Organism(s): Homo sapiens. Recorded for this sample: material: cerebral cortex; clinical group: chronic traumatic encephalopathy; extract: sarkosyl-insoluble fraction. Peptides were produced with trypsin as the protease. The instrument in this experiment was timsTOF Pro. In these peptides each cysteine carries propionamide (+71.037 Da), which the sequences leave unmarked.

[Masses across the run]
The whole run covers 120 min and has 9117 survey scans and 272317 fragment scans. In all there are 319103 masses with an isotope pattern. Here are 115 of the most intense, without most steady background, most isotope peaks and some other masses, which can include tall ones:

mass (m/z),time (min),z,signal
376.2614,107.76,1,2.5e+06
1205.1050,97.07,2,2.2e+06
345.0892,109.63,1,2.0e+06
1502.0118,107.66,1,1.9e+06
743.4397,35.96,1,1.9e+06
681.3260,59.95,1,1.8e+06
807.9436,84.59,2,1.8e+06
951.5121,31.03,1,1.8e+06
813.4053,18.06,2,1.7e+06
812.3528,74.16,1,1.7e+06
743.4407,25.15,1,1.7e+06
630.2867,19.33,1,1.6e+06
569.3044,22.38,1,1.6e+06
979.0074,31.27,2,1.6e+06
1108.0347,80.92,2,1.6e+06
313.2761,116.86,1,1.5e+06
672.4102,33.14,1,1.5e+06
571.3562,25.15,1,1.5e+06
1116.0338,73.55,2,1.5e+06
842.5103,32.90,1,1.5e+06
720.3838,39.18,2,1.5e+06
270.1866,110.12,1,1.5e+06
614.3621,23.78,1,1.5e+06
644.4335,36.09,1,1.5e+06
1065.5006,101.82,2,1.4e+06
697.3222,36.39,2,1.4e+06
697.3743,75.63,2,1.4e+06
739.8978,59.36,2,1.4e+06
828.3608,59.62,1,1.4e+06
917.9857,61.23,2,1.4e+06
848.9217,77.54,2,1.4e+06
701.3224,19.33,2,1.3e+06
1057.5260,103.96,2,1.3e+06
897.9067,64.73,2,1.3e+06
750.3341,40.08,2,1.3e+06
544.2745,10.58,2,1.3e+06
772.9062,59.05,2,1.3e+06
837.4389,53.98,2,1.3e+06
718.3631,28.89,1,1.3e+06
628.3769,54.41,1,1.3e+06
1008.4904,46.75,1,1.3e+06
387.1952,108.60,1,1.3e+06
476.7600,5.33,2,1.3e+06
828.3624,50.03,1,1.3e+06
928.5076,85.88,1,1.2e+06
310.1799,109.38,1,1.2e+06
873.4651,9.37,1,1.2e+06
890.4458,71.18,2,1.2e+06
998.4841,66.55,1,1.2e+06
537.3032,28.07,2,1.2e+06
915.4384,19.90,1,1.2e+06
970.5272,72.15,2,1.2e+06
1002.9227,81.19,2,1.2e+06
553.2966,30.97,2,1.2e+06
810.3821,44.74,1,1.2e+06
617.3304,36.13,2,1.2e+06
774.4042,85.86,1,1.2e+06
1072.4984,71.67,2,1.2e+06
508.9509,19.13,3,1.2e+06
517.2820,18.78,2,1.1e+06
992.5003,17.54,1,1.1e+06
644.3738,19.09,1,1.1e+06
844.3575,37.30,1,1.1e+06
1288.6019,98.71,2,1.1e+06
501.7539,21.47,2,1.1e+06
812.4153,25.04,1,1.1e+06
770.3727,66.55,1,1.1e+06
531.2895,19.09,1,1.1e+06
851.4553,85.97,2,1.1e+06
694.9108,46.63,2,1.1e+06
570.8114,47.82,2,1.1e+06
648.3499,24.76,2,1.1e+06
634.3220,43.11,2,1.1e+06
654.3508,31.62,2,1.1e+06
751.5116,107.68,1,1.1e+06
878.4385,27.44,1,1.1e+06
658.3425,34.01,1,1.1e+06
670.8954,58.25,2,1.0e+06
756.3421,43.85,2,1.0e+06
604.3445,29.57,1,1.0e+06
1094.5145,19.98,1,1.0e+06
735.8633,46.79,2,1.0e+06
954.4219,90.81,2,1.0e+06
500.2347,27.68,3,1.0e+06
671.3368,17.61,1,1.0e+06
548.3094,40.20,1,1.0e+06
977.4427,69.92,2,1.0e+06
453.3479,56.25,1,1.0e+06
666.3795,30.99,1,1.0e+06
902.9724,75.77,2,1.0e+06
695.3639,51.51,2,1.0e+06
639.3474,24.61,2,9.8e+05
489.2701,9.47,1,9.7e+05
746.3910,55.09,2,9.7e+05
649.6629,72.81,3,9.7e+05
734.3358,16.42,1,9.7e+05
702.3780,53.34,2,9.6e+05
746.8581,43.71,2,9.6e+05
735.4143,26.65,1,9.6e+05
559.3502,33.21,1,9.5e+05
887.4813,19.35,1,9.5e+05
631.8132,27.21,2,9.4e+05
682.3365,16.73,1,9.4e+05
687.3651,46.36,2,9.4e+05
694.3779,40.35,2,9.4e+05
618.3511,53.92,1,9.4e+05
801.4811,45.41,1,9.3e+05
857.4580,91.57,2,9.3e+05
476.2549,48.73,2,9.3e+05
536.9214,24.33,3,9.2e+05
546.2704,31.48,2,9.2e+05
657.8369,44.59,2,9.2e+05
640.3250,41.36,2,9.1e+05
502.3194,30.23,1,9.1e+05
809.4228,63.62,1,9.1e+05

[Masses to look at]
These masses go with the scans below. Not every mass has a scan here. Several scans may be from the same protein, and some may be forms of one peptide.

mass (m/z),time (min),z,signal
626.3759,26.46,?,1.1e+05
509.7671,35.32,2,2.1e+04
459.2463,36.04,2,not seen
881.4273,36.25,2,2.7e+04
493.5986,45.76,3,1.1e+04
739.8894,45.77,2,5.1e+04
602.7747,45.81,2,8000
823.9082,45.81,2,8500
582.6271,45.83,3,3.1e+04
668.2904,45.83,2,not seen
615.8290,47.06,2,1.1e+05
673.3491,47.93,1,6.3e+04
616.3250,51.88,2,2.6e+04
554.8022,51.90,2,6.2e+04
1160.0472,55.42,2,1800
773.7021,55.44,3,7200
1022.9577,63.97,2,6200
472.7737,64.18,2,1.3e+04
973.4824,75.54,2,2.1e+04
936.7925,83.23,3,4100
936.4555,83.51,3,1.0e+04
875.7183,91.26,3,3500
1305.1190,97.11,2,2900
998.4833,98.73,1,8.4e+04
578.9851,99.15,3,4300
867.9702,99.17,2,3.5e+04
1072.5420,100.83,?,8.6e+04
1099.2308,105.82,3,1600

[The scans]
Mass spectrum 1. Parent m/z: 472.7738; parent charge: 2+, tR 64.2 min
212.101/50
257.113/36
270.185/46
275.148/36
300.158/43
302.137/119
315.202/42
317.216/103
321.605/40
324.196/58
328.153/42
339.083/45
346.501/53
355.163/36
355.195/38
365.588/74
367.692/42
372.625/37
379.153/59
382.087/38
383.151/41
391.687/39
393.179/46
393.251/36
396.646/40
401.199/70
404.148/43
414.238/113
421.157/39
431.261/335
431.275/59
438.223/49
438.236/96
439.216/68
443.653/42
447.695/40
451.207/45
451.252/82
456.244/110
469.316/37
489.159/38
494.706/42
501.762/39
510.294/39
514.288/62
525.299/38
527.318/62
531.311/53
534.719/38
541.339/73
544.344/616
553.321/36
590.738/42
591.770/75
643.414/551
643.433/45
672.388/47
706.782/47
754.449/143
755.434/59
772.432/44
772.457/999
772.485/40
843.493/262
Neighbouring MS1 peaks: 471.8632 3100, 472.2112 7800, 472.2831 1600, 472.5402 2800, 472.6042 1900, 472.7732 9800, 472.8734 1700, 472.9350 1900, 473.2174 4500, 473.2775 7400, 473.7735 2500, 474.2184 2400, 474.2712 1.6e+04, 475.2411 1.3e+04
Assigned peaks:
m/z 317.22: y3
m/z 431.26: y4
m/z 544.34: y5
m/z 643.41: y6
m/z 772.46: y7
m/z 843.49: y8
m/z 302.14: b3
m/z 401.20: b4
m/z 514.29: b5
m/z 414.24: y4-17
m/z 527.32: y5-17
m/z 754.45: y7-18
m/z 755.43: y7-17
m/z 456.24: int EVLN
Proposed sequence: TAEVLNIGK (confidence 0.99)
Protein: Bifunctional phosphoribosylaminoimidazole carboxylase/phosphoribosylaminoimidazole succinocarboxamide synthetase (PAICS, P22234)

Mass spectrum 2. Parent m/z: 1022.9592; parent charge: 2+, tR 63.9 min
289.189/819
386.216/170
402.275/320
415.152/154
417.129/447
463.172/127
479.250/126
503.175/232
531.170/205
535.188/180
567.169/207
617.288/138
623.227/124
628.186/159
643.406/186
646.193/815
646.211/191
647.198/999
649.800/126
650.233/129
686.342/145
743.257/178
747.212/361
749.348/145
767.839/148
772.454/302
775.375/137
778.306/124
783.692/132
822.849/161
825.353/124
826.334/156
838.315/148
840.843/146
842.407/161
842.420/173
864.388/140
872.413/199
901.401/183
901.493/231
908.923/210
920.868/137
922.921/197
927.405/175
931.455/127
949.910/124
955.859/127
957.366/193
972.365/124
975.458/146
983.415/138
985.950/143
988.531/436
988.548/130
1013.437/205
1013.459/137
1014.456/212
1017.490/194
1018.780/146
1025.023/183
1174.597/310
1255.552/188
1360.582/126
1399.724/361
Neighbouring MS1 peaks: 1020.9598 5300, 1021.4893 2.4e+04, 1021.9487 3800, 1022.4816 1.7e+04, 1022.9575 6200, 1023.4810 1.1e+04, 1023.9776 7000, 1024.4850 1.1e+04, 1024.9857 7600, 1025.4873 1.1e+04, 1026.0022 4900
Assigned peaks:
m/z 289.19: y3
m/z 402.28: y4
m/z 643.41: y6
m/z 772.45: y7
m/z 901.49: y8
m/z 988.53: y9
m/z 1174.60: y10
m/z 1399.72: y12
m/z 872.41: y15^2
m/z 417.13: b4
m/z 531.17: b5
m/z 646.19: b6
m/z 743.26: b7
m/z 628.19: b6-18
m/z 503.18: a5
m/z 1014.46: parent-17^2
Proposed sequence: DDAN[Deamidated]NDPQWSEEQLIAAK (confidence 0.65); DDANN[Deamidated]DPQWSEEQLIAAK (confidence 0.35)
The doubt is over which residue is modified.
Protein: Bifunctional phosphoribosylaminoimidazole carboxylase/phosphoribosylaminoimidazole succinocarboxamide synthetase (PAICS, P22234)

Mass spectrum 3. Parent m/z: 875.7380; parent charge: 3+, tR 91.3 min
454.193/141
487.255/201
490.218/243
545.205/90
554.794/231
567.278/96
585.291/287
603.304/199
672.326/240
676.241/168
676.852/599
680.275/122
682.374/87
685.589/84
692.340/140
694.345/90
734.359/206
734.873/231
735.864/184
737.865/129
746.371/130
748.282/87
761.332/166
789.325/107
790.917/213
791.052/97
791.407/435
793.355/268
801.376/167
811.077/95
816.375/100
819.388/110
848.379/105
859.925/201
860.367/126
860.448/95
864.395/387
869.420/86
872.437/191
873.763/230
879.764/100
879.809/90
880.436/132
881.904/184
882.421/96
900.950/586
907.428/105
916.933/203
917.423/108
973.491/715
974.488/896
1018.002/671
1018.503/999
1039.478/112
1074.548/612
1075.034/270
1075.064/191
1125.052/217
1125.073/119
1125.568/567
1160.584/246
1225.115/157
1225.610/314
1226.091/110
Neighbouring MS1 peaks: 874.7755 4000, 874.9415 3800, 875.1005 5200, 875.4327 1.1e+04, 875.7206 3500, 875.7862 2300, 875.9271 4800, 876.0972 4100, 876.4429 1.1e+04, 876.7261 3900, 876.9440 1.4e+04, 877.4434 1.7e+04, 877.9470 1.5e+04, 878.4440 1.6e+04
Assigned peaks:
m/z 973.49: y7
m/z 487.26: y7^2
m/z 916.93: y14^2
m/z 1226.09: y20^2
m/z 680.28: b6
m/z 793.36: b7
m/z 864.40: b8
Proposed sequence: CGETAFIAPQCEM[Oxidation]IPIEWVCR (confidence 0.90)
Protein: Bifunctional phosphoribosylaminoimidazole carboxylase/phosphoribosylaminoimidazole succinocarboxamide synthetase (PAICS, P22234)

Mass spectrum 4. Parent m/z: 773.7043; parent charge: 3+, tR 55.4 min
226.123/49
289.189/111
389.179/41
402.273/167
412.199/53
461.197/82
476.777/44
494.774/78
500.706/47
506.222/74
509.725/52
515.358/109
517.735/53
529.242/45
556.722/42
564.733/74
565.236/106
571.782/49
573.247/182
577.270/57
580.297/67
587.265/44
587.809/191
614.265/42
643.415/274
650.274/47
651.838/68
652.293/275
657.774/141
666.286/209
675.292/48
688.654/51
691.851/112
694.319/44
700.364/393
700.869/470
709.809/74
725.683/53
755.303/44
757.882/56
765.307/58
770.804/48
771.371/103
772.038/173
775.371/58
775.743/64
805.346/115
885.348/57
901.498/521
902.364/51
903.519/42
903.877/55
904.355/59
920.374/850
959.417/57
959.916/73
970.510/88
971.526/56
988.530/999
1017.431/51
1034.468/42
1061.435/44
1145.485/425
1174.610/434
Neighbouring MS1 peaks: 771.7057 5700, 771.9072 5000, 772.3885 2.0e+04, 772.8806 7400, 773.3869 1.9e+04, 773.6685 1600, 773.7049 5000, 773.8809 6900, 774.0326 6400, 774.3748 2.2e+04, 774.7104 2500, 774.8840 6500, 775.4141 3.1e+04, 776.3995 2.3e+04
Assigned peaks:
m/z 289.19: y3
m/z 402.27: y4
m/z 515.36: y5
m/z 643.42: y6
m/z 901.50: y8
m/z 988.53: y9
m/z 494.77: y9^2
m/z 1174.61: y10
m/z 587.81: y10^2
m/z 651.84: y11^2
m/z 700.36: y12^2
m/z 757.88: y13^2
m/z 506.22: b4
m/z 805.35: b7
m/z 920.37: b8
m/z 1017.43: b9
m/z 1145.49: b10
m/z 573.25: b10^2
m/z 666.29: b11^2
m/z 709.81: b12^2
m/z 959.42: b16^2
m/z 970.51: y9-18
m/z 691.85: y12-17^2
m/z 902.36: b8-18
m/z 500.71: b9-17^2
m/z 564.73: b10-17^2
m/z 657.77: b11-17^2
m/z 412.20: int PQW
m/z 700.87: y12^2 isotope
m/z 959.92: b16^2 isotope
Proposed sequence: FKDDANNDPQWSEEQLIAAK (confidence 0.99)
Protein: Bifunctional phosphoribosylaminoimidazole carboxylase/phosphoribosylaminoimidazole succinocarboxamide synthetase (PAICS, P22234)

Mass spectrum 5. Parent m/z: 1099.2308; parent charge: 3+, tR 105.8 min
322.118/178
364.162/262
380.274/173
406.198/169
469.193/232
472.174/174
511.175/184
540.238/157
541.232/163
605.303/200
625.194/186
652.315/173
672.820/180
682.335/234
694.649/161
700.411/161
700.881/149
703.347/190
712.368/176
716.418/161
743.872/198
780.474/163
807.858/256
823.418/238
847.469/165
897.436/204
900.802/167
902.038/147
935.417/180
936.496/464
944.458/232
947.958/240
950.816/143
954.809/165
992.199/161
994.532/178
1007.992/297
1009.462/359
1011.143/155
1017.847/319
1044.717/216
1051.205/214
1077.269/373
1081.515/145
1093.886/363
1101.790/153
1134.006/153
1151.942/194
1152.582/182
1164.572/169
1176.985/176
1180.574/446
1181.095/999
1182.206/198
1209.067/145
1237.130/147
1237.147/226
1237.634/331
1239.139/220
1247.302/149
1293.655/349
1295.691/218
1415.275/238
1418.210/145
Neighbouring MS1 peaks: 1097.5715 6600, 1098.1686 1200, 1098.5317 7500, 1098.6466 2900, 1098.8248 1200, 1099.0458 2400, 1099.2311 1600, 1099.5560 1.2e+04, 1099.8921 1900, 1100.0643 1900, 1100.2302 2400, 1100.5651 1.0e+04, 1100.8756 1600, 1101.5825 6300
Assigned peaks:
m/z 1180.57: y21^2
m/z 1237.13: y22^2
m/z 1293.66: y23^2
m/z 322.12: b2
m/z 469.19: b3
m/z 540.24: b4
m/z 823.42: b7
m/z 936.50: b8
m/z 1237.63: y22^2 isotope
Proposed sequence: FCFAGLLIGQTEVDIMSHATQAIFEILEK (confidence 0.60)
Protein: Bifunctional phosphoribosylaminoimidazole carboxylase/phosphoribosylaminoimidazole succinocarboxamide synthetase (PAICS, P22234), if the peptide is right

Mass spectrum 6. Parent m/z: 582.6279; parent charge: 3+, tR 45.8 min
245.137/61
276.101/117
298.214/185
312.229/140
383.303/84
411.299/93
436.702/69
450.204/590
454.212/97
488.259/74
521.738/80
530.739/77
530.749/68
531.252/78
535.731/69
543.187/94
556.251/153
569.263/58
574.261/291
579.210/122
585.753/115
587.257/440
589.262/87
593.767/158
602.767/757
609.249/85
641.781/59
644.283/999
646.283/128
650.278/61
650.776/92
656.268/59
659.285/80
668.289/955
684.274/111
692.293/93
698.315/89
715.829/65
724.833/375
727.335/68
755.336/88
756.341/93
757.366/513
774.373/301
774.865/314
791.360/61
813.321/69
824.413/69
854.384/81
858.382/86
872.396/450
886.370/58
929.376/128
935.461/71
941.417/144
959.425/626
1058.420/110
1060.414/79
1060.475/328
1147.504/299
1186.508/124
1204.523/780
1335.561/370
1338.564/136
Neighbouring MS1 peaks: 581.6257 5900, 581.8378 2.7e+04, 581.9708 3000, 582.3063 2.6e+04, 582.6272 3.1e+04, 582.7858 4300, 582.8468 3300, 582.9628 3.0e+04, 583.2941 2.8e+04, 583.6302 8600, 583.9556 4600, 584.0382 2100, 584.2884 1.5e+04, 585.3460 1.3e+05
Assigned peaks:
m/z 450.20: y3
m/z 587.26: y4
m/z 644.28: y5
m/z 757.37: y6
m/z 872.40: y7
m/z 436.70: y7^2
m/z 959.43: y8
m/z 1060.48: y9
m/z 530.74: y9^2
m/z 1147.50: y10
m/z 574.26: y10^2
m/z 1204.52: y11
m/z 602.77: y11^2
m/z 1335.56: y12
m/z 668.29: y12^2
m/z 724.83: y13^2
m/z 774.37: y14^2
m/z 298.21: b3
m/z 411.30: b4
m/z 854.38: y7-18
m/z 941.42: y8-18
m/z 521.74: y9-18^2
m/z 1186.51: y11-18
m/z 593.77: y11-18^2
m/z 659.29: y12-18^2
m/z 715.83: y13-18^2
m/z 383.30: a4
m/z 276.10: int MGS
m/z 312.23: int VVL
Proposed sequence: VVVLMGSTSDLGHCEK (confidence 0.99)
Protein: Bifunctional phosphoribosylaminoimidazole carboxylase/phosphoribosylaminoimidazole succinocarboxamide synthetase (PAICS, P22234)

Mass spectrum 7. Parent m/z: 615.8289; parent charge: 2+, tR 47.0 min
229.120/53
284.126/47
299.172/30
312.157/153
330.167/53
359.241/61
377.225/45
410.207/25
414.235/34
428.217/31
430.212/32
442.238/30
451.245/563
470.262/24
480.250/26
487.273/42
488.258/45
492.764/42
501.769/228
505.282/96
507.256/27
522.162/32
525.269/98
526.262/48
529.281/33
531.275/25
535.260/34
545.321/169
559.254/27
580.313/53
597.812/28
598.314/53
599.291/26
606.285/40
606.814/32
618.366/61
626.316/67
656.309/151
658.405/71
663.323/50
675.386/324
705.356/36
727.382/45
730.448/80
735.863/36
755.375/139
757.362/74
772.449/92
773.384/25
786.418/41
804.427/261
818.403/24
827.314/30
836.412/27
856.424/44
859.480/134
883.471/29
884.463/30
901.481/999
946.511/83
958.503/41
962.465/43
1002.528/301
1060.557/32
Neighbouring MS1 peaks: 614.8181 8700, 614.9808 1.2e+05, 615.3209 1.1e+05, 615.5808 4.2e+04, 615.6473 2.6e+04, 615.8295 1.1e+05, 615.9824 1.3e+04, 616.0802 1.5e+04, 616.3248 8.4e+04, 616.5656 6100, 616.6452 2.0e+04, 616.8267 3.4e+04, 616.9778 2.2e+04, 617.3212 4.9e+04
Assigned peaks:
m/z 377.23: y3
m/z 505.28: y4
m/z 618.37: y5
m/z 675.39: y6
m/z 804.43: y7
m/z 901.48: y8
m/z 451.25: y8^2
m/z 1002.53: y9
m/z 501.77: y9^2
m/z 229.12: b2
m/z 330.17: b3
m/z 487.27: y4-18
m/z 488.26: y4-17
m/z 786.42: y7-18
m/z 883.47: y8-18
m/z 884.46: y8-17
m/z 442.24: y8-18^2
m/z 492.76: y9-18^2
m/z 312.16: b3-18
m/z 836.41: b8-18
m/z 606.81: parent-18^2
m/z 284.13: int PEG
m/z 299.17: int GLQ
m/z 428.22: int EGLQ
m/z 430.21: int GLQM
m/z 525.27: int PEGLQ
m/z 656.31: int PEGLQM
Proposed sequence: EVTPEGLQMVK (confidence 0.99)
Protein: Bifunctional phosphoribosylaminoimidazole carboxylase/phosphoribosylaminoimidazole succinocarboxamide synthetase (PAICS, P22234)

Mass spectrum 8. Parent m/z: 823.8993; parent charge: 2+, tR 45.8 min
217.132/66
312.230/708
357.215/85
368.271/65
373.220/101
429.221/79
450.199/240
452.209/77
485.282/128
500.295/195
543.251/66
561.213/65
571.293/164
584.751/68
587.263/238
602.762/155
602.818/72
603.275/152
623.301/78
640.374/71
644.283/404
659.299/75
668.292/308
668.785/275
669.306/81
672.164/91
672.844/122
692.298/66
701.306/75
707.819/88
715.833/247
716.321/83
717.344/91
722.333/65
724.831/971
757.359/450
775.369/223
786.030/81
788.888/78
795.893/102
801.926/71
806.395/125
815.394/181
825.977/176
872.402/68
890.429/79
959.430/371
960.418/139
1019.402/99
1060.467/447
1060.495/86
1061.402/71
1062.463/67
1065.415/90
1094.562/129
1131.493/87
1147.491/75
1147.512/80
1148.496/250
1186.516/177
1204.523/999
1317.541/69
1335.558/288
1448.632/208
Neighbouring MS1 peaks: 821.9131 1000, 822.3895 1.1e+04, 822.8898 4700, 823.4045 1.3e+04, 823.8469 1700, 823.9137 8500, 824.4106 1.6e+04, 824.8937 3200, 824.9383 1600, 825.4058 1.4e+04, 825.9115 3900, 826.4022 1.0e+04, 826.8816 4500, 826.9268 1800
Compared with scan 6, the neutral mass is about 99.08 Da lighter. The peaks in common include scan 6's y8, y9, y10, y11, y11^2, y12, y12^2 and y13^2. Shifted by that mass: scan 6's b4 to 312.23 (b3 here).
Assigned peaks:
m/z 450.20: y3
m/z 587.26: y4
m/z 644.28: y5
m/z 757.36: y6
m/z 872.40: y7
m/z 959.43: y8
m/z 1060.47: y9
m/z 1147.51: y10
m/z 1204.52: y11
m/z 602.76: y11^2
m/z 1335.56: y12
m/z 668.29: y12^2
m/z 1448.63: y13
m/z 724.83: y13^2
m/z 312.23: b3
m/z 500.30: b5
m/z 890.43: b9
m/z 1186.52: y11-18
m/z 1317.54: y12-18
m/z 715.83: y13-18^2
m/z 716.32: y13-17^2
m/z 815.39: parent-17^2
Proposed sequence: VVLMGSTSDLGHCEK (confidence 0.99)
Protein: Bifunctional phosphoribosylaminoimidazole carboxylase/phosphoribosylaminoimidazole succinocarboxamide synthetase (PAICS, P22234)

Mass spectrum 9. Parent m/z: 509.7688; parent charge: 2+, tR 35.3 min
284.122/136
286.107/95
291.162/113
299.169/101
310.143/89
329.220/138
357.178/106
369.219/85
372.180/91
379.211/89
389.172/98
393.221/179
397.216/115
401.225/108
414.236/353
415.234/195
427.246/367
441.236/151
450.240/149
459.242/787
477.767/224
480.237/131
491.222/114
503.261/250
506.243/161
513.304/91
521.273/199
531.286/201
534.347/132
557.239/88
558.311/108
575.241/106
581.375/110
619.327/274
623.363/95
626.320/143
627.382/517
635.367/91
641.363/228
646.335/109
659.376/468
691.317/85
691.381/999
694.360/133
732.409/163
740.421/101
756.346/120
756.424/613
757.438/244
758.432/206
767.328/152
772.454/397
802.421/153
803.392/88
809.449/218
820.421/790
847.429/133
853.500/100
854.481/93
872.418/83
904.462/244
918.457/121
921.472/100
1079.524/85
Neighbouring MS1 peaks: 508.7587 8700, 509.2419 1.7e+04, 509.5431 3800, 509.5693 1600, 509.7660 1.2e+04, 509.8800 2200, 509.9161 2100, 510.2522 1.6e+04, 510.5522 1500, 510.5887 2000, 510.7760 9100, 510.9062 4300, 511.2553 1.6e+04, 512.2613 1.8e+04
Assigned peaks:
m/z 393.22: y3
m/z 521.27: y4
m/z 691.38: y6
m/z 820.42: y7
m/z 459.24: y8^2
m/z 626.32: b6
m/z 872.42: b8
m/z 329.22: y3-64
m/z 503.26: y4-18
m/z 627.38: y6-64
m/z 756.42: y7-64
m/z 802.42: y7-18
m/z 803.39: y7-17
m/z 427.25: y8-64^2
m/z 450.24: y8-18^2
m/z 310.14: b3-18
m/z 477.77: parent-64^2
m/z 284.12: int PEG
m/z 299.17: int GLQ
Proposed sequence: TPEGLQM[Oxidation]VK (confidence 0.99)
Protein: Bifunctional phosphoribosylaminoimidazole carboxylase/phosphoribosylaminoimidazole succinocarboxamide synthetase (PAICS, P22234)

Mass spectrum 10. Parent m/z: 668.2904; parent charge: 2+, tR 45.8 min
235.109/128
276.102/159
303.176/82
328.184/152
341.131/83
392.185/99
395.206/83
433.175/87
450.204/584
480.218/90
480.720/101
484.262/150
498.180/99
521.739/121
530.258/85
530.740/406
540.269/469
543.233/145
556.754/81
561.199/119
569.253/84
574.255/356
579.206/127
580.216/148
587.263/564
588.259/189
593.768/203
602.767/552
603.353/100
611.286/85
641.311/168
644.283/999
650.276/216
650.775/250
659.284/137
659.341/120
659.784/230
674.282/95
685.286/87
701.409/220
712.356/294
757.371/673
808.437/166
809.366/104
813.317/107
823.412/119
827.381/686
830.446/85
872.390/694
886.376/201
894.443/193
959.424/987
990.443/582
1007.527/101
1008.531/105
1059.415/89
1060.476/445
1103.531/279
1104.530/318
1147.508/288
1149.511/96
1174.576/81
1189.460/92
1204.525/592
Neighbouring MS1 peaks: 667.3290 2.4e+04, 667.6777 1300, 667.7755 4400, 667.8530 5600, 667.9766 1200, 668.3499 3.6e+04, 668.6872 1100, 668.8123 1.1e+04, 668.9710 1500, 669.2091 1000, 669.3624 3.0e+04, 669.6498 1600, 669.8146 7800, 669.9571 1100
Relative to scan 8, this peptide measures about 311.22 Da lighter. The peaks in common include scan 8's y5, y6, y7, y8, y9, y10, y11 and y11^2. Shifted by that mass: that scan's b9 to 579.21 (b6 here).
Assigned peaks:
m/z 450.20: y3
m/z 587.26: y4
m/z 644.28: y5
m/z 757.37: y6
m/z 872.39: y7
m/z 959.42: y8
m/z 480.22: y8^2
m/z 1060.48: y9
m/z 530.74: y9^2
m/z 1147.51: y10
m/z 574.26: y10^2
m/z 1204.53: y11
m/z 602.77: y11^2
m/z 276.10: b3
m/z 579.21: b6
m/z 886.38: b9
m/z 1189.46: b11
m/z 433.18: y3-17
m/z 569.25: y4-18
m/z 521.74: y9-18^2
m/z 593.77: y11-18^2
m/z 561.20: b6-18
m/z 674.28: b7-18
m/z 659.28: parent-18^2
m/z 659.78: parent-17^2
m/z 498.18: int GHCE
m/z 480.72: y8^2 isotope
Proposed sequence: MGSTSDLGHCEK (confidence 0.99)
Protein: Bifunctional phosphoribosylaminoimidazole carboxylase/phosphoribosylaminoimidazole succinocarboxamide synthetase (PAICS, P22234)

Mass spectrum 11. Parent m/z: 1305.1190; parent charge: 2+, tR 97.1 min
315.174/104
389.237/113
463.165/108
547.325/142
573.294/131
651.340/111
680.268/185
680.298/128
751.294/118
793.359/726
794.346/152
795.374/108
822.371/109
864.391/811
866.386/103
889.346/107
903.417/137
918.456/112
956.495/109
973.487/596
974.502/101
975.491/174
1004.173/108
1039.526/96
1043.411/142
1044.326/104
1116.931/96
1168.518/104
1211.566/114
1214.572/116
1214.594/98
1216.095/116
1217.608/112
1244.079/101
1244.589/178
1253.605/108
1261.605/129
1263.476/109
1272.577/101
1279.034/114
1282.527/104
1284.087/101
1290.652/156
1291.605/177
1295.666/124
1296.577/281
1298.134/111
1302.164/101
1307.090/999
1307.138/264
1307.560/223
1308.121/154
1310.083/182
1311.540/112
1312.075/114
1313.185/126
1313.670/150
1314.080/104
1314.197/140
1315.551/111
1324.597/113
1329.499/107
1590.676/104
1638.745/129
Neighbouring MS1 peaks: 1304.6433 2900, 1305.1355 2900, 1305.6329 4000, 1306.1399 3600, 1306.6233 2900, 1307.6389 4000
Against scan 3, the neutral mass is about 15.97 Da lighter. The peaks in common include that scan's b6, b7, b8 and y7.
Assigned peaks:
m/z 973.49: y7
m/z 1217.61: y9
m/z 680.27: b6
m/z 793.36: b7
m/z 864.39: b8
m/z 1296.58: parent-17^2
Proposed sequence: CGETAFIAPQCEMIPIEWVCR (confidence 0.90)
Protein: Bifunctional phosphoribosylaminoimidazole carboxylase/phosphoribosylaminoimidazole succinocarboxamide synthetase (PAICS, P22234)

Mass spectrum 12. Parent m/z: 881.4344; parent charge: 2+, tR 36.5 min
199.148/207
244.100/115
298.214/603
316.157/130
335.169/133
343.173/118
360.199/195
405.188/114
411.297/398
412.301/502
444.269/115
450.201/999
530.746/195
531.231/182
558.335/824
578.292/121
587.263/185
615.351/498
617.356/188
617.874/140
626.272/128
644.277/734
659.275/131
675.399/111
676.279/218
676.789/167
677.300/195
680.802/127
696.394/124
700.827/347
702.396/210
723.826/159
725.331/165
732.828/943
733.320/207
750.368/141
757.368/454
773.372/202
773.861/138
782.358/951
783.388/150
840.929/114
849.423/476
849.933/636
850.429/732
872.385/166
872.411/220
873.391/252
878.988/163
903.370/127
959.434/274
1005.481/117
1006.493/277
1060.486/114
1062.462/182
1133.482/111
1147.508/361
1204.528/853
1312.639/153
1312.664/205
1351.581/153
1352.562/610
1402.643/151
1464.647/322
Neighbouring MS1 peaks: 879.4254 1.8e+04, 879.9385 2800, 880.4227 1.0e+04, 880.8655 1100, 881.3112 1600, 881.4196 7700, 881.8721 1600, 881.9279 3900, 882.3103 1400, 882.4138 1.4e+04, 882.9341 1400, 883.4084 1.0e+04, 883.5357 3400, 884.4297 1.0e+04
Compared with scan 6, the neutral mass is about 15.99 Da heavier. The peaks in common include that scan's y5, y6, y7, y8, y9, y9^2, y10 and y11. Shifted by that mass, divided by the ion's charge: that scan's y12 to 1351.58, y12^2 to 676.28, y13^2 to 732.83, y14^2 to 782.36.
Assigned peaks:
m/z 450.20: y3
m/z 587.26: y4
m/z 644.28: y5
m/z 757.37: y6
m/z 872.39: y7
m/z 959.43: y8
m/z 1060.49: y9
m/z 530.75: y9^2
m/z 1147.51: y10
m/z 1204.53: y11
m/z 1351.58: y12
m/z 676.28: y12^2
m/z 1464.65: y13
m/z 732.83: y13^2
m/z 782.36: y14^2
m/z 298.21: b3
m/z 411.30: b4
m/z 558.34: b5
m/z 615.35: b6
m/z 702.40: b7
m/z 1005.48: b10
m/z 1312.66: b13
m/z 626.27: y5-18
m/z 700.83: y13-64^2
m/z 723.83: y13-18^2
m/z 750.37: y14-64^2
m/z 773.86: y14-17^2
m/z 872.41: parent-18^2
m/z 360.20: int VLM[Oxidation]
Proposed sequence: VVVLM[Oxidation]GSTSDLGHCEK (confidence 0.99)
Protein: Bifunctional phosphoribosylaminoimidazole carboxylase/phosphoribosylaminoimidazole succinocarboxamide synthetase (PAICS, P22234)

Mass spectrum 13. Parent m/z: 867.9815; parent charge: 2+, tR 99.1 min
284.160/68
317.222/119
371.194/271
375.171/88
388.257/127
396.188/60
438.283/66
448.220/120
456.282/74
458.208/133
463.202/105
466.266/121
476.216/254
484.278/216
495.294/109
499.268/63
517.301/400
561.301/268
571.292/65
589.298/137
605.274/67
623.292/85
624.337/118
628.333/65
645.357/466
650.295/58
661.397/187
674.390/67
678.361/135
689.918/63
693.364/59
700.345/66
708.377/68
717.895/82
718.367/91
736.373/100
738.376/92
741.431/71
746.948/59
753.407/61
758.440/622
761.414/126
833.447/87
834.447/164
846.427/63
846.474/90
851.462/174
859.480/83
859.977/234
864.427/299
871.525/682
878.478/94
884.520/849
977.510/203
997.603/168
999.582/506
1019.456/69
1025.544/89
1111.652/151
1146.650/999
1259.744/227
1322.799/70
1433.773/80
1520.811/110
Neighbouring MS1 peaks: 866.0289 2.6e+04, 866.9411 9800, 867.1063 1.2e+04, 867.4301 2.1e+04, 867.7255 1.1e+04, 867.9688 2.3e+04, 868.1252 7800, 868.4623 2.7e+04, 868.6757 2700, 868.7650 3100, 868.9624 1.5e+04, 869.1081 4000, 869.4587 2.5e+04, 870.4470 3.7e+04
Assigned peaks:
m/z 317.22: y3
m/z 388.26: y4
m/z 517.30: y5
m/z 645.36: y6
m/z 758.44: y7
m/z 871.53: y8
m/z 999.58: y9
m/z 1146.65: y10
m/z 1259.74: y11
m/z 1433.77: y12
m/z 1520.81: y13
m/z 476.22: b4
m/z 589.30: b5
m/z 736.37: b6
m/z 864.43: b7
m/z 977.51: b8
m/z 628.33: y6-17
m/z 284.16: b3-18
m/z 458.21: b4-18
m/z 571.29: b5-18
m/z 718.37: b6-18
m/z 846.43: b7-18
m/z 448.22: a4
m/z 708.38: a6
m/z 371.19: int LQE
m/z 375.17: int SCI
m/z 484.28: int LLQE
Proposed sequence: ITSCIFQLLQEAGIK (confidence 0.99)
Protein: Bifunctional phosphoribosylaminoimidazole carboxylase/phosphoribosylaminoimidazole succinocarboxamide synthetase (PAICS, P22234)
Further peaks fit a co-eluting peptide: EGGLGPLNIPLLADVTR (2+), giving y5 561.30, b7 624.34, b8 738.38, b9 851.46, y8 884.52, y9 997.60, y10 1111.65

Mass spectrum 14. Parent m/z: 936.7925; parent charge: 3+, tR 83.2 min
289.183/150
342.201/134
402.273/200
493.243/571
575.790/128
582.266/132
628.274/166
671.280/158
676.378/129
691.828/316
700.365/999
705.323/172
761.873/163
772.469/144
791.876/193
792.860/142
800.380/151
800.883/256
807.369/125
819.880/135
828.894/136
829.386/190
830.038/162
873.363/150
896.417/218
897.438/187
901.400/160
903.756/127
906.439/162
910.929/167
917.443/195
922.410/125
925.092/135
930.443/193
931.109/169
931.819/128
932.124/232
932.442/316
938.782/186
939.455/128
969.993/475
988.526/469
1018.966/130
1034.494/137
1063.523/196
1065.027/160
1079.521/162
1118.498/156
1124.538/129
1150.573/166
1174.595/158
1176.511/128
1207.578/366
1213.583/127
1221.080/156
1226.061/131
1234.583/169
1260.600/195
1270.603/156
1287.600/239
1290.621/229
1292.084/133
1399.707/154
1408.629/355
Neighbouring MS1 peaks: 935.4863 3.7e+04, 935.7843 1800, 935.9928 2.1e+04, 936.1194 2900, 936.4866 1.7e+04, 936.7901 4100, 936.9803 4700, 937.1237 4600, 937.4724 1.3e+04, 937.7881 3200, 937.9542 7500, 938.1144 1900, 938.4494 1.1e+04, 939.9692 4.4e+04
Assigned peaks:
m/z 289.18: y3
m/z 402.27: y4
m/z 772.47: y7
m/z 988.53: y9
m/z 1174.60: y10
m/z 1399.71: y12
m/z 700.37: y12^2
m/z 342.20: b3
m/z 1408.63: b12
m/z 901.40: b15-18^2
m/z 930.44: parent-18^3
m/z 628.27: int PQWSE
Proposed sequence: VELFFKDDANNDPQWSEEQLIAAK at M+1 (confidence 0.50); VELFFKDDAN[Deamidated]NDPQWSEEQLIAAK (confidence 0.05); VELFFKDDANN[Deamidated]DPQWSEEQLIAAK (confidence 0.05)
Protein: Bifunctional phosphoribosylaminoimidazole carboxylase/phosphoribosylaminoimidazole succinocarboxamide synthetase (PAICS, P22234), if the peptide is right

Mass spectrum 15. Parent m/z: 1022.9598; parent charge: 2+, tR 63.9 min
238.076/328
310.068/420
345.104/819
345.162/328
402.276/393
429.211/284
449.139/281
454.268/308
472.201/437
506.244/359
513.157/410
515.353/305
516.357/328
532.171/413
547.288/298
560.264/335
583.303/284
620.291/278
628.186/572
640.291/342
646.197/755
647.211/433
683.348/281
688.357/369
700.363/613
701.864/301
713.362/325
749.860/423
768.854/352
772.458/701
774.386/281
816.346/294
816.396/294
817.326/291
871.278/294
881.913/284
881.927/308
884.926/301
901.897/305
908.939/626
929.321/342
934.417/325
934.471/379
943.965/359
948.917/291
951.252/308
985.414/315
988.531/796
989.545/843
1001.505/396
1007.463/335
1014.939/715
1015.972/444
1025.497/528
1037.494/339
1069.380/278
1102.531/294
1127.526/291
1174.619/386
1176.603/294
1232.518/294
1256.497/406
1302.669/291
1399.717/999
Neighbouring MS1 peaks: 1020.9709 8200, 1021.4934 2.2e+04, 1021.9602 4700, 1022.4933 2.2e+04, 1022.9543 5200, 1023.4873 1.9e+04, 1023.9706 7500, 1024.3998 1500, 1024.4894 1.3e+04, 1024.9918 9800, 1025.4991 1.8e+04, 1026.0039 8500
Assigned peaks:
m/z 402.28: y4
m/z 515.35: y5
m/z 772.46: y7
m/z 988.53: y9
m/z 1174.62: y10
m/z 1302.67: y11
m/z 1399.72: y12
m/z 700.36: y12^2
m/z 646.20: b6
m/z 513.16: b5-18
m/z 628.19: b6-18
m/z 345.10: int NN[Deamidated]D
Proposed sequence: DDANN[Deamidated]DPQWSEEQLIAAK (confidence 0.45); DDAN[Deamidated]NDPQWSEEQLIAAK (confidence 0.40)
The doubt is over which residue is modified.
Protein: Bifunctional phosphoribosylaminoimidazole carboxylase/phosphoribosylaminoimidazole succinocarboxamide synthetase (PAICS, P22234)

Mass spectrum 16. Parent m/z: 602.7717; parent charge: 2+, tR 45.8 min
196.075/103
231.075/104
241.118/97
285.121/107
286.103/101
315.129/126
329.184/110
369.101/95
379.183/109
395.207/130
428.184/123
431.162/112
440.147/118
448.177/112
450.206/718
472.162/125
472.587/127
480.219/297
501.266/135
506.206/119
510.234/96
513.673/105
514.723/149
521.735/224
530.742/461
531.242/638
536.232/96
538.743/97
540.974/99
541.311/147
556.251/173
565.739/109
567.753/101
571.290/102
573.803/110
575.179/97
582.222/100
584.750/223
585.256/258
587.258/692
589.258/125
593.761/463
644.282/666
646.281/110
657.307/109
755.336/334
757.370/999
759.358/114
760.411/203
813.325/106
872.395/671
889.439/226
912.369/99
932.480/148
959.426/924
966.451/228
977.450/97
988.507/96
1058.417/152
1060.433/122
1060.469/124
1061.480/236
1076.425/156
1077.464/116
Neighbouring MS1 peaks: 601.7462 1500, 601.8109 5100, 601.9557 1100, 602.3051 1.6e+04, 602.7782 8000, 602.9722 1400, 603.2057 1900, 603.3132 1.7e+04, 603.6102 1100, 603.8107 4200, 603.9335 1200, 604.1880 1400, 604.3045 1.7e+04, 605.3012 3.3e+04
Against scan 10, the neutral mass is about 131.04 Da lighter. Recurring here: scan 10's y4, y5, y6, y7, y8, y8^2, y9 and y9^2. Shifted by that mass: scan 10's b9 to 755.34 (b8 here), b11 to 1058.42 (b10 here).
Assigned peaks:
m/z 450.21: y3
m/z 587.26: y4
m/z 644.28: y5
m/z 757.37: y6
m/z 379.18: y6^2
m/z 872.40: y7
m/z 959.43: y8
m/z 480.22: y8^2
m/z 1060.47: y9
m/z 530.74: y9^2
m/z 755.34: b8
m/z 1058.42: b10
m/z 428.18: y7-17^2
m/z 521.74: y9-18^2
m/z 565.74: y10-17^2
m/z 315.13: b4-18
m/z 593.76: parent-18^2
Proposed sequence: GSTSDLGHCEK (confidence 0.99)
Protein: Bifunctional phosphoribosylaminoimidazole carboxylase/phosphoribosylaminoimidazole succinocarboxamide synthetase (PAICS, P22234)

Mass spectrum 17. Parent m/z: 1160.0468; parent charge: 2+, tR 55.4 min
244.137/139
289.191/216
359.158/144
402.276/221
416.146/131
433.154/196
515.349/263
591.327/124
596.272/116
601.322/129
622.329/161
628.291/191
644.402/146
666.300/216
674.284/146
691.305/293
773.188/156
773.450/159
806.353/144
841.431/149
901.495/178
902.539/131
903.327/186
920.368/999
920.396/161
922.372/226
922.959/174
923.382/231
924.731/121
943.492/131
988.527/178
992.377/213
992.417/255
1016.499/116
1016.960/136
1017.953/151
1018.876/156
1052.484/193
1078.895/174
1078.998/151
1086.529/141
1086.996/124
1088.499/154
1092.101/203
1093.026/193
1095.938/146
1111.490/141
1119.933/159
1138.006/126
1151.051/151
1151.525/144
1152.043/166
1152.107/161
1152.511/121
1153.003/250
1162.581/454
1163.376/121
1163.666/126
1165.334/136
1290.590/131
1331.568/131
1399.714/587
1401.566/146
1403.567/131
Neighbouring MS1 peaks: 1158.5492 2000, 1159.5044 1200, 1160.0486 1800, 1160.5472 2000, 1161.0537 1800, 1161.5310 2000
The same neutral mass as scan 4, at another charge and at about the same time. The peaks in common include scan 4's b8, y3, y4, y5, y8 and y9.
Assigned peaks:
m/z 289.19: y3
m/z 402.28: y4
m/z 515.35: y5
m/z 901.50: y8
m/z 988.53: y9
m/z 1399.71: y12
m/z 1086.53: y19^2
m/z 691.31: b6
m/z 920.37: b8
m/z 1331.57: b11
m/z 1087.00: b19^2
m/z 674.28: b6-17
m/z 1401.57: b12-17
m/z 1151.05: parent-18^2
m/z 1151.53: parent-17^2
m/z 359.16: int KDD
Proposed sequence: FKDDANNDPQWSEEQLIAAK (confidence 0.90)
Protein: Bifunctional phosphoribosylaminoimidazole carboxylase/phosphoribosylaminoimidazole succinocarboxamide synthetase (PAICS, P22234)

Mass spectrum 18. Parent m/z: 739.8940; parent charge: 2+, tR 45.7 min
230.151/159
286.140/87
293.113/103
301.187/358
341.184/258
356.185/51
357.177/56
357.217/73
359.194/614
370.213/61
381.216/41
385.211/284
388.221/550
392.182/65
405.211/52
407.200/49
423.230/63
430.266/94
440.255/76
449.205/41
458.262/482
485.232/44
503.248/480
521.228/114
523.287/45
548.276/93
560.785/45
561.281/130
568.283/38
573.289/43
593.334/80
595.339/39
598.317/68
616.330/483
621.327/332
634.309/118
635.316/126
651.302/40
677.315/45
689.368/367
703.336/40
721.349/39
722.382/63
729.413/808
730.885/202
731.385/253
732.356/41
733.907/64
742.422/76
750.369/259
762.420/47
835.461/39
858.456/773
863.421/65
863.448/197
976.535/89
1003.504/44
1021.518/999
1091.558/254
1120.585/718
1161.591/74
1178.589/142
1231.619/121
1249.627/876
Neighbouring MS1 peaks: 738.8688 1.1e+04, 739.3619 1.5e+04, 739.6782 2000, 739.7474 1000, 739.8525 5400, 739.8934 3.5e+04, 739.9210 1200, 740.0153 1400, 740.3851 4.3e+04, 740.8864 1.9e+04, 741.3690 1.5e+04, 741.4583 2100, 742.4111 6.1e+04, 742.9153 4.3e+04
Assigned peaks:
m/z 301.19: y3
m/z 388.22: y4
m/z 503.25: y5
m/z 616.33: y6
m/z 729.41: y7
m/z 858.46: y8
m/z 1021.52: y9
m/z 1120.59: y10
m/z 1249.63: y11
m/z 689.37: y12^2
m/z 230.15: b2
m/z 359.19: b3
m/z 458.26: b4
m/z 621.33: b5
m/z 750.37: b6
m/z 863.45: b7
m/z 976.54: b8
m/z 1091.56: b9
m/z 1178.59: b10
m/z 370.21: y4-18
m/z 485.23: y5-18
m/z 598.32: y6-18
m/z 1003.50: y9-18
m/z 1231.62: y11-18
m/z 341.18: b3-18
m/z 440.26: b4-18
m/z 732.36: b6-18
m/z 423.23: b7-18^2
m/z 430.27: a4
m/z 593.33: a5
m/z 835.46: a7
m/z 730.89: parent-18^2
m/z 731.39: parent-17^2
m/z 293.11: int YE
m/z 357.22: int KEV
m/z 392.18: int EVY
m/z 521.23: int EVYE
Proposed sequence: TKEVYELLDSPGK (confidence 0.99)
Protein: Bifunctional phosphoribosylaminoimidazole carboxylase/phosphoribosylaminoimidazole succinocarboxamide synthetase (PAICS, P22234)

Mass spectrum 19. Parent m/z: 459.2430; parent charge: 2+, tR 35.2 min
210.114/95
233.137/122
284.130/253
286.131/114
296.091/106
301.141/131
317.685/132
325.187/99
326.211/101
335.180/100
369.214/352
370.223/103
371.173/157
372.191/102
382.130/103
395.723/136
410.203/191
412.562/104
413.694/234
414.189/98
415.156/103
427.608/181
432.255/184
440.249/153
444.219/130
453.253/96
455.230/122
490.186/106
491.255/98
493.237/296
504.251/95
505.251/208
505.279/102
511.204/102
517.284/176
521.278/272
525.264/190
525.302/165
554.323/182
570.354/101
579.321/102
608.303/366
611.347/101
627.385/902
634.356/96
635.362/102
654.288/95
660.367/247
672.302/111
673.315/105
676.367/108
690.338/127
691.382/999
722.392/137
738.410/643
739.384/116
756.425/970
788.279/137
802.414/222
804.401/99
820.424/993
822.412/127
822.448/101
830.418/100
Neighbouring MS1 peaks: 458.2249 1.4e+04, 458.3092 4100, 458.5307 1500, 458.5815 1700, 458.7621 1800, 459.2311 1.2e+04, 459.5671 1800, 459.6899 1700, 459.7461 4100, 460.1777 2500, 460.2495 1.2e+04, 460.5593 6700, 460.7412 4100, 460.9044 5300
Against scan 9, this peptide measures about 101.05 Da lighter. The peaks in common include scan 9's y4, y6 and y7. Shifted by that mass: scan 9's b6 to 525.26 (b5 here).
Assigned peaks:
m/z 521.28: y4
m/z 634.36: y5
m/z 317.69: y5^2
m/z 691.38: y6
m/z 820.42: y7
m/z 525.26: b5
m/z 672.30: b6
m/z 504.25: y4-17
m/z 627.39: y6-64
m/z 756.43: y7-64
m/z 802.41: y7-18
m/z 608.30: b6-64
m/z 654.29: b6-18
Proposed sequence: PEGLQM[Oxidation]VK (confidence 0.99)
Protein: Bifunctional phosphoribosylaminoimidazole carboxylase/phosphoribosylaminoimidazole succinocarboxamide synthetase (PAICS, P22234)

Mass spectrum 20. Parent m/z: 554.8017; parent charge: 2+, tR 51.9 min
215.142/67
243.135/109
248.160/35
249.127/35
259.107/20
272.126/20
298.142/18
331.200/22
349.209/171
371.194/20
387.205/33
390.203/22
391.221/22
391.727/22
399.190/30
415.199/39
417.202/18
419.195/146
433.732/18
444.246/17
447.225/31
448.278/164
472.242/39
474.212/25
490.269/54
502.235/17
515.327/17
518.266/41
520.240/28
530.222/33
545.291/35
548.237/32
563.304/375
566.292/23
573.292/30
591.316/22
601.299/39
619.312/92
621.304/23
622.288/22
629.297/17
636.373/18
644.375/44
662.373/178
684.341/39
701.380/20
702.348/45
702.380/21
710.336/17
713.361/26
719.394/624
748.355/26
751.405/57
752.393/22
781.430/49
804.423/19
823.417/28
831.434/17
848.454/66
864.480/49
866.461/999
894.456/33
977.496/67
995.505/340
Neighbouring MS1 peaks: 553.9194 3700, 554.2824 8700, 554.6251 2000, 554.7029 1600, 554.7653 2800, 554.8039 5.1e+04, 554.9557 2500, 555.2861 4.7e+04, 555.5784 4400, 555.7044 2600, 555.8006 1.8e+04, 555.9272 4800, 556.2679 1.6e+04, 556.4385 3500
Assigned peaks:
m/z 248.16: y2
m/z 349.21: y3
m/z 448.28: y4
m/z 563.30: y5
m/z 662.37: y6
m/z 719.39: y7
m/z 866.46: y8
m/z 433.73: y8^2
m/z 995.51: y9
m/z 243.14: b2
m/z 390.20: b3
m/z 447.23: b4
m/z 331.20: y3-18
m/z 545.29: y5-18
m/z 701.38: y7-18
m/z 848.45: y8-18
m/z 977.50: y9-18
m/z 215.14: a2
m/z 272.13: int GVD
m/z 371.19: int GVDV
m/z 419.20: int FGVD
Proposed sequence: IEFGVDVTTK (confidence 0.99)
Protein: Bifunctional phosphoribosylaminoimidazole carboxylase/phosphoribosylaminoimidazole succinocarboxamide synthetase (PAICS, P22234)

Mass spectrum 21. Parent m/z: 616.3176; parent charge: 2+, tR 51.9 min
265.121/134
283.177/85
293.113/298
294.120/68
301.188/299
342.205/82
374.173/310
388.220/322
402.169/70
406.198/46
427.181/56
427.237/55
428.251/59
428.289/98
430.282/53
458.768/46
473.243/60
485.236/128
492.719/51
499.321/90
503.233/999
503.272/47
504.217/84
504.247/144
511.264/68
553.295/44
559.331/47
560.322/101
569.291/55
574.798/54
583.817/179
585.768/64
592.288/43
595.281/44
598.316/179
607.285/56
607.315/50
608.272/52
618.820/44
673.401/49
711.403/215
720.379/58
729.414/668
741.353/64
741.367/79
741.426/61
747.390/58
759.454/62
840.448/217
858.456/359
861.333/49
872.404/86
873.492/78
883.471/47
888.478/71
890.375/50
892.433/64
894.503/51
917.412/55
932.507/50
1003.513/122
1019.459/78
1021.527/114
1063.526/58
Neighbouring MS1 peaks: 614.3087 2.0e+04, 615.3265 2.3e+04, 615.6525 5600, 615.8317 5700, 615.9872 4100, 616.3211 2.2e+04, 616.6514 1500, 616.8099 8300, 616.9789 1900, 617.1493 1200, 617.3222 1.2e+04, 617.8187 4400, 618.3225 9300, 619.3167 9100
Assigned peaks: nothing assigned
Proposed sequence: no confident match

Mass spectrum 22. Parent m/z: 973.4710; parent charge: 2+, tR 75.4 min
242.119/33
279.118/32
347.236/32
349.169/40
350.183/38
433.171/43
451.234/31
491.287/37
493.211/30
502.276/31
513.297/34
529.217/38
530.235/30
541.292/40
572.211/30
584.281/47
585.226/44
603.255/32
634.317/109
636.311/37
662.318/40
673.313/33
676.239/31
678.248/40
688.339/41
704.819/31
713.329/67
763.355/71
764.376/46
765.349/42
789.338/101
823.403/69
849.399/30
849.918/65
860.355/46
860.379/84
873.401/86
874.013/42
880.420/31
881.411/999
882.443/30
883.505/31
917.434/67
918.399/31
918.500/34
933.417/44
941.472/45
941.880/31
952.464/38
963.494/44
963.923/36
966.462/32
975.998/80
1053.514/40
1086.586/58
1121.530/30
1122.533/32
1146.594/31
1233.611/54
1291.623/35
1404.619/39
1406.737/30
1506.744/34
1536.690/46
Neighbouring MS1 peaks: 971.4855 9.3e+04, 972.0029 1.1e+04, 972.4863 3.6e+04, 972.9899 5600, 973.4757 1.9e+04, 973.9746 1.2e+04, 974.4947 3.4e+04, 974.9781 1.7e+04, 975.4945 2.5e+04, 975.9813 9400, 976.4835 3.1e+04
Assigned peaks:
m/z 349.17: y2
m/z 634.32: y4
m/z 763.36: y5
m/z 1086.59: y8
m/z 1233.61: y9
m/z 1536.69: y11
m/z 881.41: y13^2
m/z 584.28: b5
m/z 713.33: b6
m/z 860.36: b7
m/z 673.31: y10-17^2
m/z 941.47: parent-64^2
m/z 676.24: int PQCEM[Oxidation]
Proposed sequence: IAPQCEM[Oxidation]IPIEWVCR (confidence 0.99)
Protein: Bifunctional phosphoribosylaminoimidazole carboxylase/phosphoribosylaminoimidazole succinocarboxamide synthetase (PAICS, P22234)

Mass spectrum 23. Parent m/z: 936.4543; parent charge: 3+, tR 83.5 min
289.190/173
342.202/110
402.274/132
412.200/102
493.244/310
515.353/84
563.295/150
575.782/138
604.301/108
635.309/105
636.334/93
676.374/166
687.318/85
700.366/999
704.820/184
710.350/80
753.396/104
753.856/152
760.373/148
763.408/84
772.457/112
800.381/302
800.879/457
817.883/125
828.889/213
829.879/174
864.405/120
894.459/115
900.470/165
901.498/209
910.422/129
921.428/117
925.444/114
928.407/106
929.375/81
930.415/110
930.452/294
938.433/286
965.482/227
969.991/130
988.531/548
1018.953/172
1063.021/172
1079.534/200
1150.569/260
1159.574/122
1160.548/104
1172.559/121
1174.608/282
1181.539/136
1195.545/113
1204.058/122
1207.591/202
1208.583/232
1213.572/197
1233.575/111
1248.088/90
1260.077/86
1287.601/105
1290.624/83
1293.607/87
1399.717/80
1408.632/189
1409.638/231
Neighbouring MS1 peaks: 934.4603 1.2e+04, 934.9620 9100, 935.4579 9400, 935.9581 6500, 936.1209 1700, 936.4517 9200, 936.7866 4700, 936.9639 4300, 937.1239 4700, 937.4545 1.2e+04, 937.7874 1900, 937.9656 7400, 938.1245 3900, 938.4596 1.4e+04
Compared with scan 4, this peptide measures about 488.25 Da heavier. Shared peaks include that scan's y3, y4, y5, y8, y9, y10 and y12^2. Moved by the same mass, divided by the ion's charge: scan 4's b7 to 1293.61 (b11 here), b8 to 1408.63 (b12 here), b11^2 to 910.42 (b15^2 here).
Assigned peaks:
m/z 289.19: y3
m/z 402.27: y4
m/z 515.35: y5
m/z 772.46: y7
m/z 901.50: y8
m/z 988.53: y9
m/z 1174.61: y10
m/z 1399.72: y12
m/z 700.37: y12^2
m/z 1233.58: y21^2
m/z 342.20: b3
m/z 636.33: b5
m/z 1293.61: b11
m/z 1408.63: b12
m/z 704.82: b12^2
m/z 910.42: b15^2
m/z 1260.08: b21^2
m/z 930.45: parent-18^3
m/z 412.20: int PQW
m/z 1409.64: b12 isotope
Proposed sequence: VELFFKDDANNDPQWSEEQLIAAK (confidence 0.90)
Protein: Bifunctional phosphoribosylaminoimidazole carboxylase/phosphoribosylaminoimidazole succinocarboxamide synthetase (PAICS, P22234)

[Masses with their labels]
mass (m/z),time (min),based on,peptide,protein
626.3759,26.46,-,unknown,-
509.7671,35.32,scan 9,TPEGLQM[Oxidation]VK,PAICS
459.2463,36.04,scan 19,PEGLQM[Oxidation]VK,PAICS
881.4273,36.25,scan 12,VVVLM[Oxidation]GSTSDLGHCEK,PAICS
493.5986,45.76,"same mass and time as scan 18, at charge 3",TKEVYELLDSPGK,PAICS
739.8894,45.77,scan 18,TKEVYELLDSPGK,PAICS
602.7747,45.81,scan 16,GSTSDLGHCEK,PAICS
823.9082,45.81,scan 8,VVLMGSTSDLGHCEK,PAICS
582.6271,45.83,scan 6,VVVLMGSTSDLGHCEK,PAICS
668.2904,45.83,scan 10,MGSTSDLGHCEK,PAICS
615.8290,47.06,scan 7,EVTPEGLQMVK,PAICS
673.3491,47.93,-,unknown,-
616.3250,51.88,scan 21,unknown,-
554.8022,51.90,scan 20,IEFGVDVTTK,PAICS
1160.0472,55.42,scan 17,FKDDANNDPQWSEEQLIAAK,PAICS
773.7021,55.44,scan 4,FKDDANNDPQWSEEQLIAAK,PAICS
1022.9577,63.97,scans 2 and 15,DDAN[Deamidated]NDPQWSEEQLIAAK (site uncertain),PAICS
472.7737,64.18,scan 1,TAEVLNIGK,PAICS
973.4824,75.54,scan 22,IAPQCEM[Oxidation]IPIEWVCR,PAICS
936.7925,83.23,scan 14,VELFFKDDANNDPQWSEEQLIAAK at M+1 (uncertain),"PAICS, if the peptide is right"
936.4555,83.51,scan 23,VELFFKDDANNDPQWSEEQLIAAK,PAICS
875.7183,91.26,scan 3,CGETAFIAPQCEM[Oxidation]IPIEWVCR,PAICS
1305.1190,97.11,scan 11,CGETAFIAPQCEMIPIEWVCR,PAICS
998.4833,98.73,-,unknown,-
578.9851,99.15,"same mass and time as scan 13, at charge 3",ITSCIFQLLQEAGIK,PAICS
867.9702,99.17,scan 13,ITSCIFQLLQEAGIK,PAICS
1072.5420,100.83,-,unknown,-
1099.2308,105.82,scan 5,FCFAGLLIGQTEVDIMSHATQAIFEILEK (uncertain),"PAICS, if the peptide is right"

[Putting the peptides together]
- Scans 1, 2, 3, 4, 6, 7, 8, 9, 10, 11, 12, 13, 15, 16, 17, 18, 19, 20, 22 and 23: 16 peptides of Bifunctional phosphoribosylaminoimidazole carboxylase/phosphoribosylaminoimidazole succinocarboxamide synthetase (PAICS, P22234). These scans cover residues 3-11, 18-30, 60-74, 81-101, 126-149, 192-201, 236-246 and 268-283 of its 425 residues. Scans 5 and 14 may belong here too.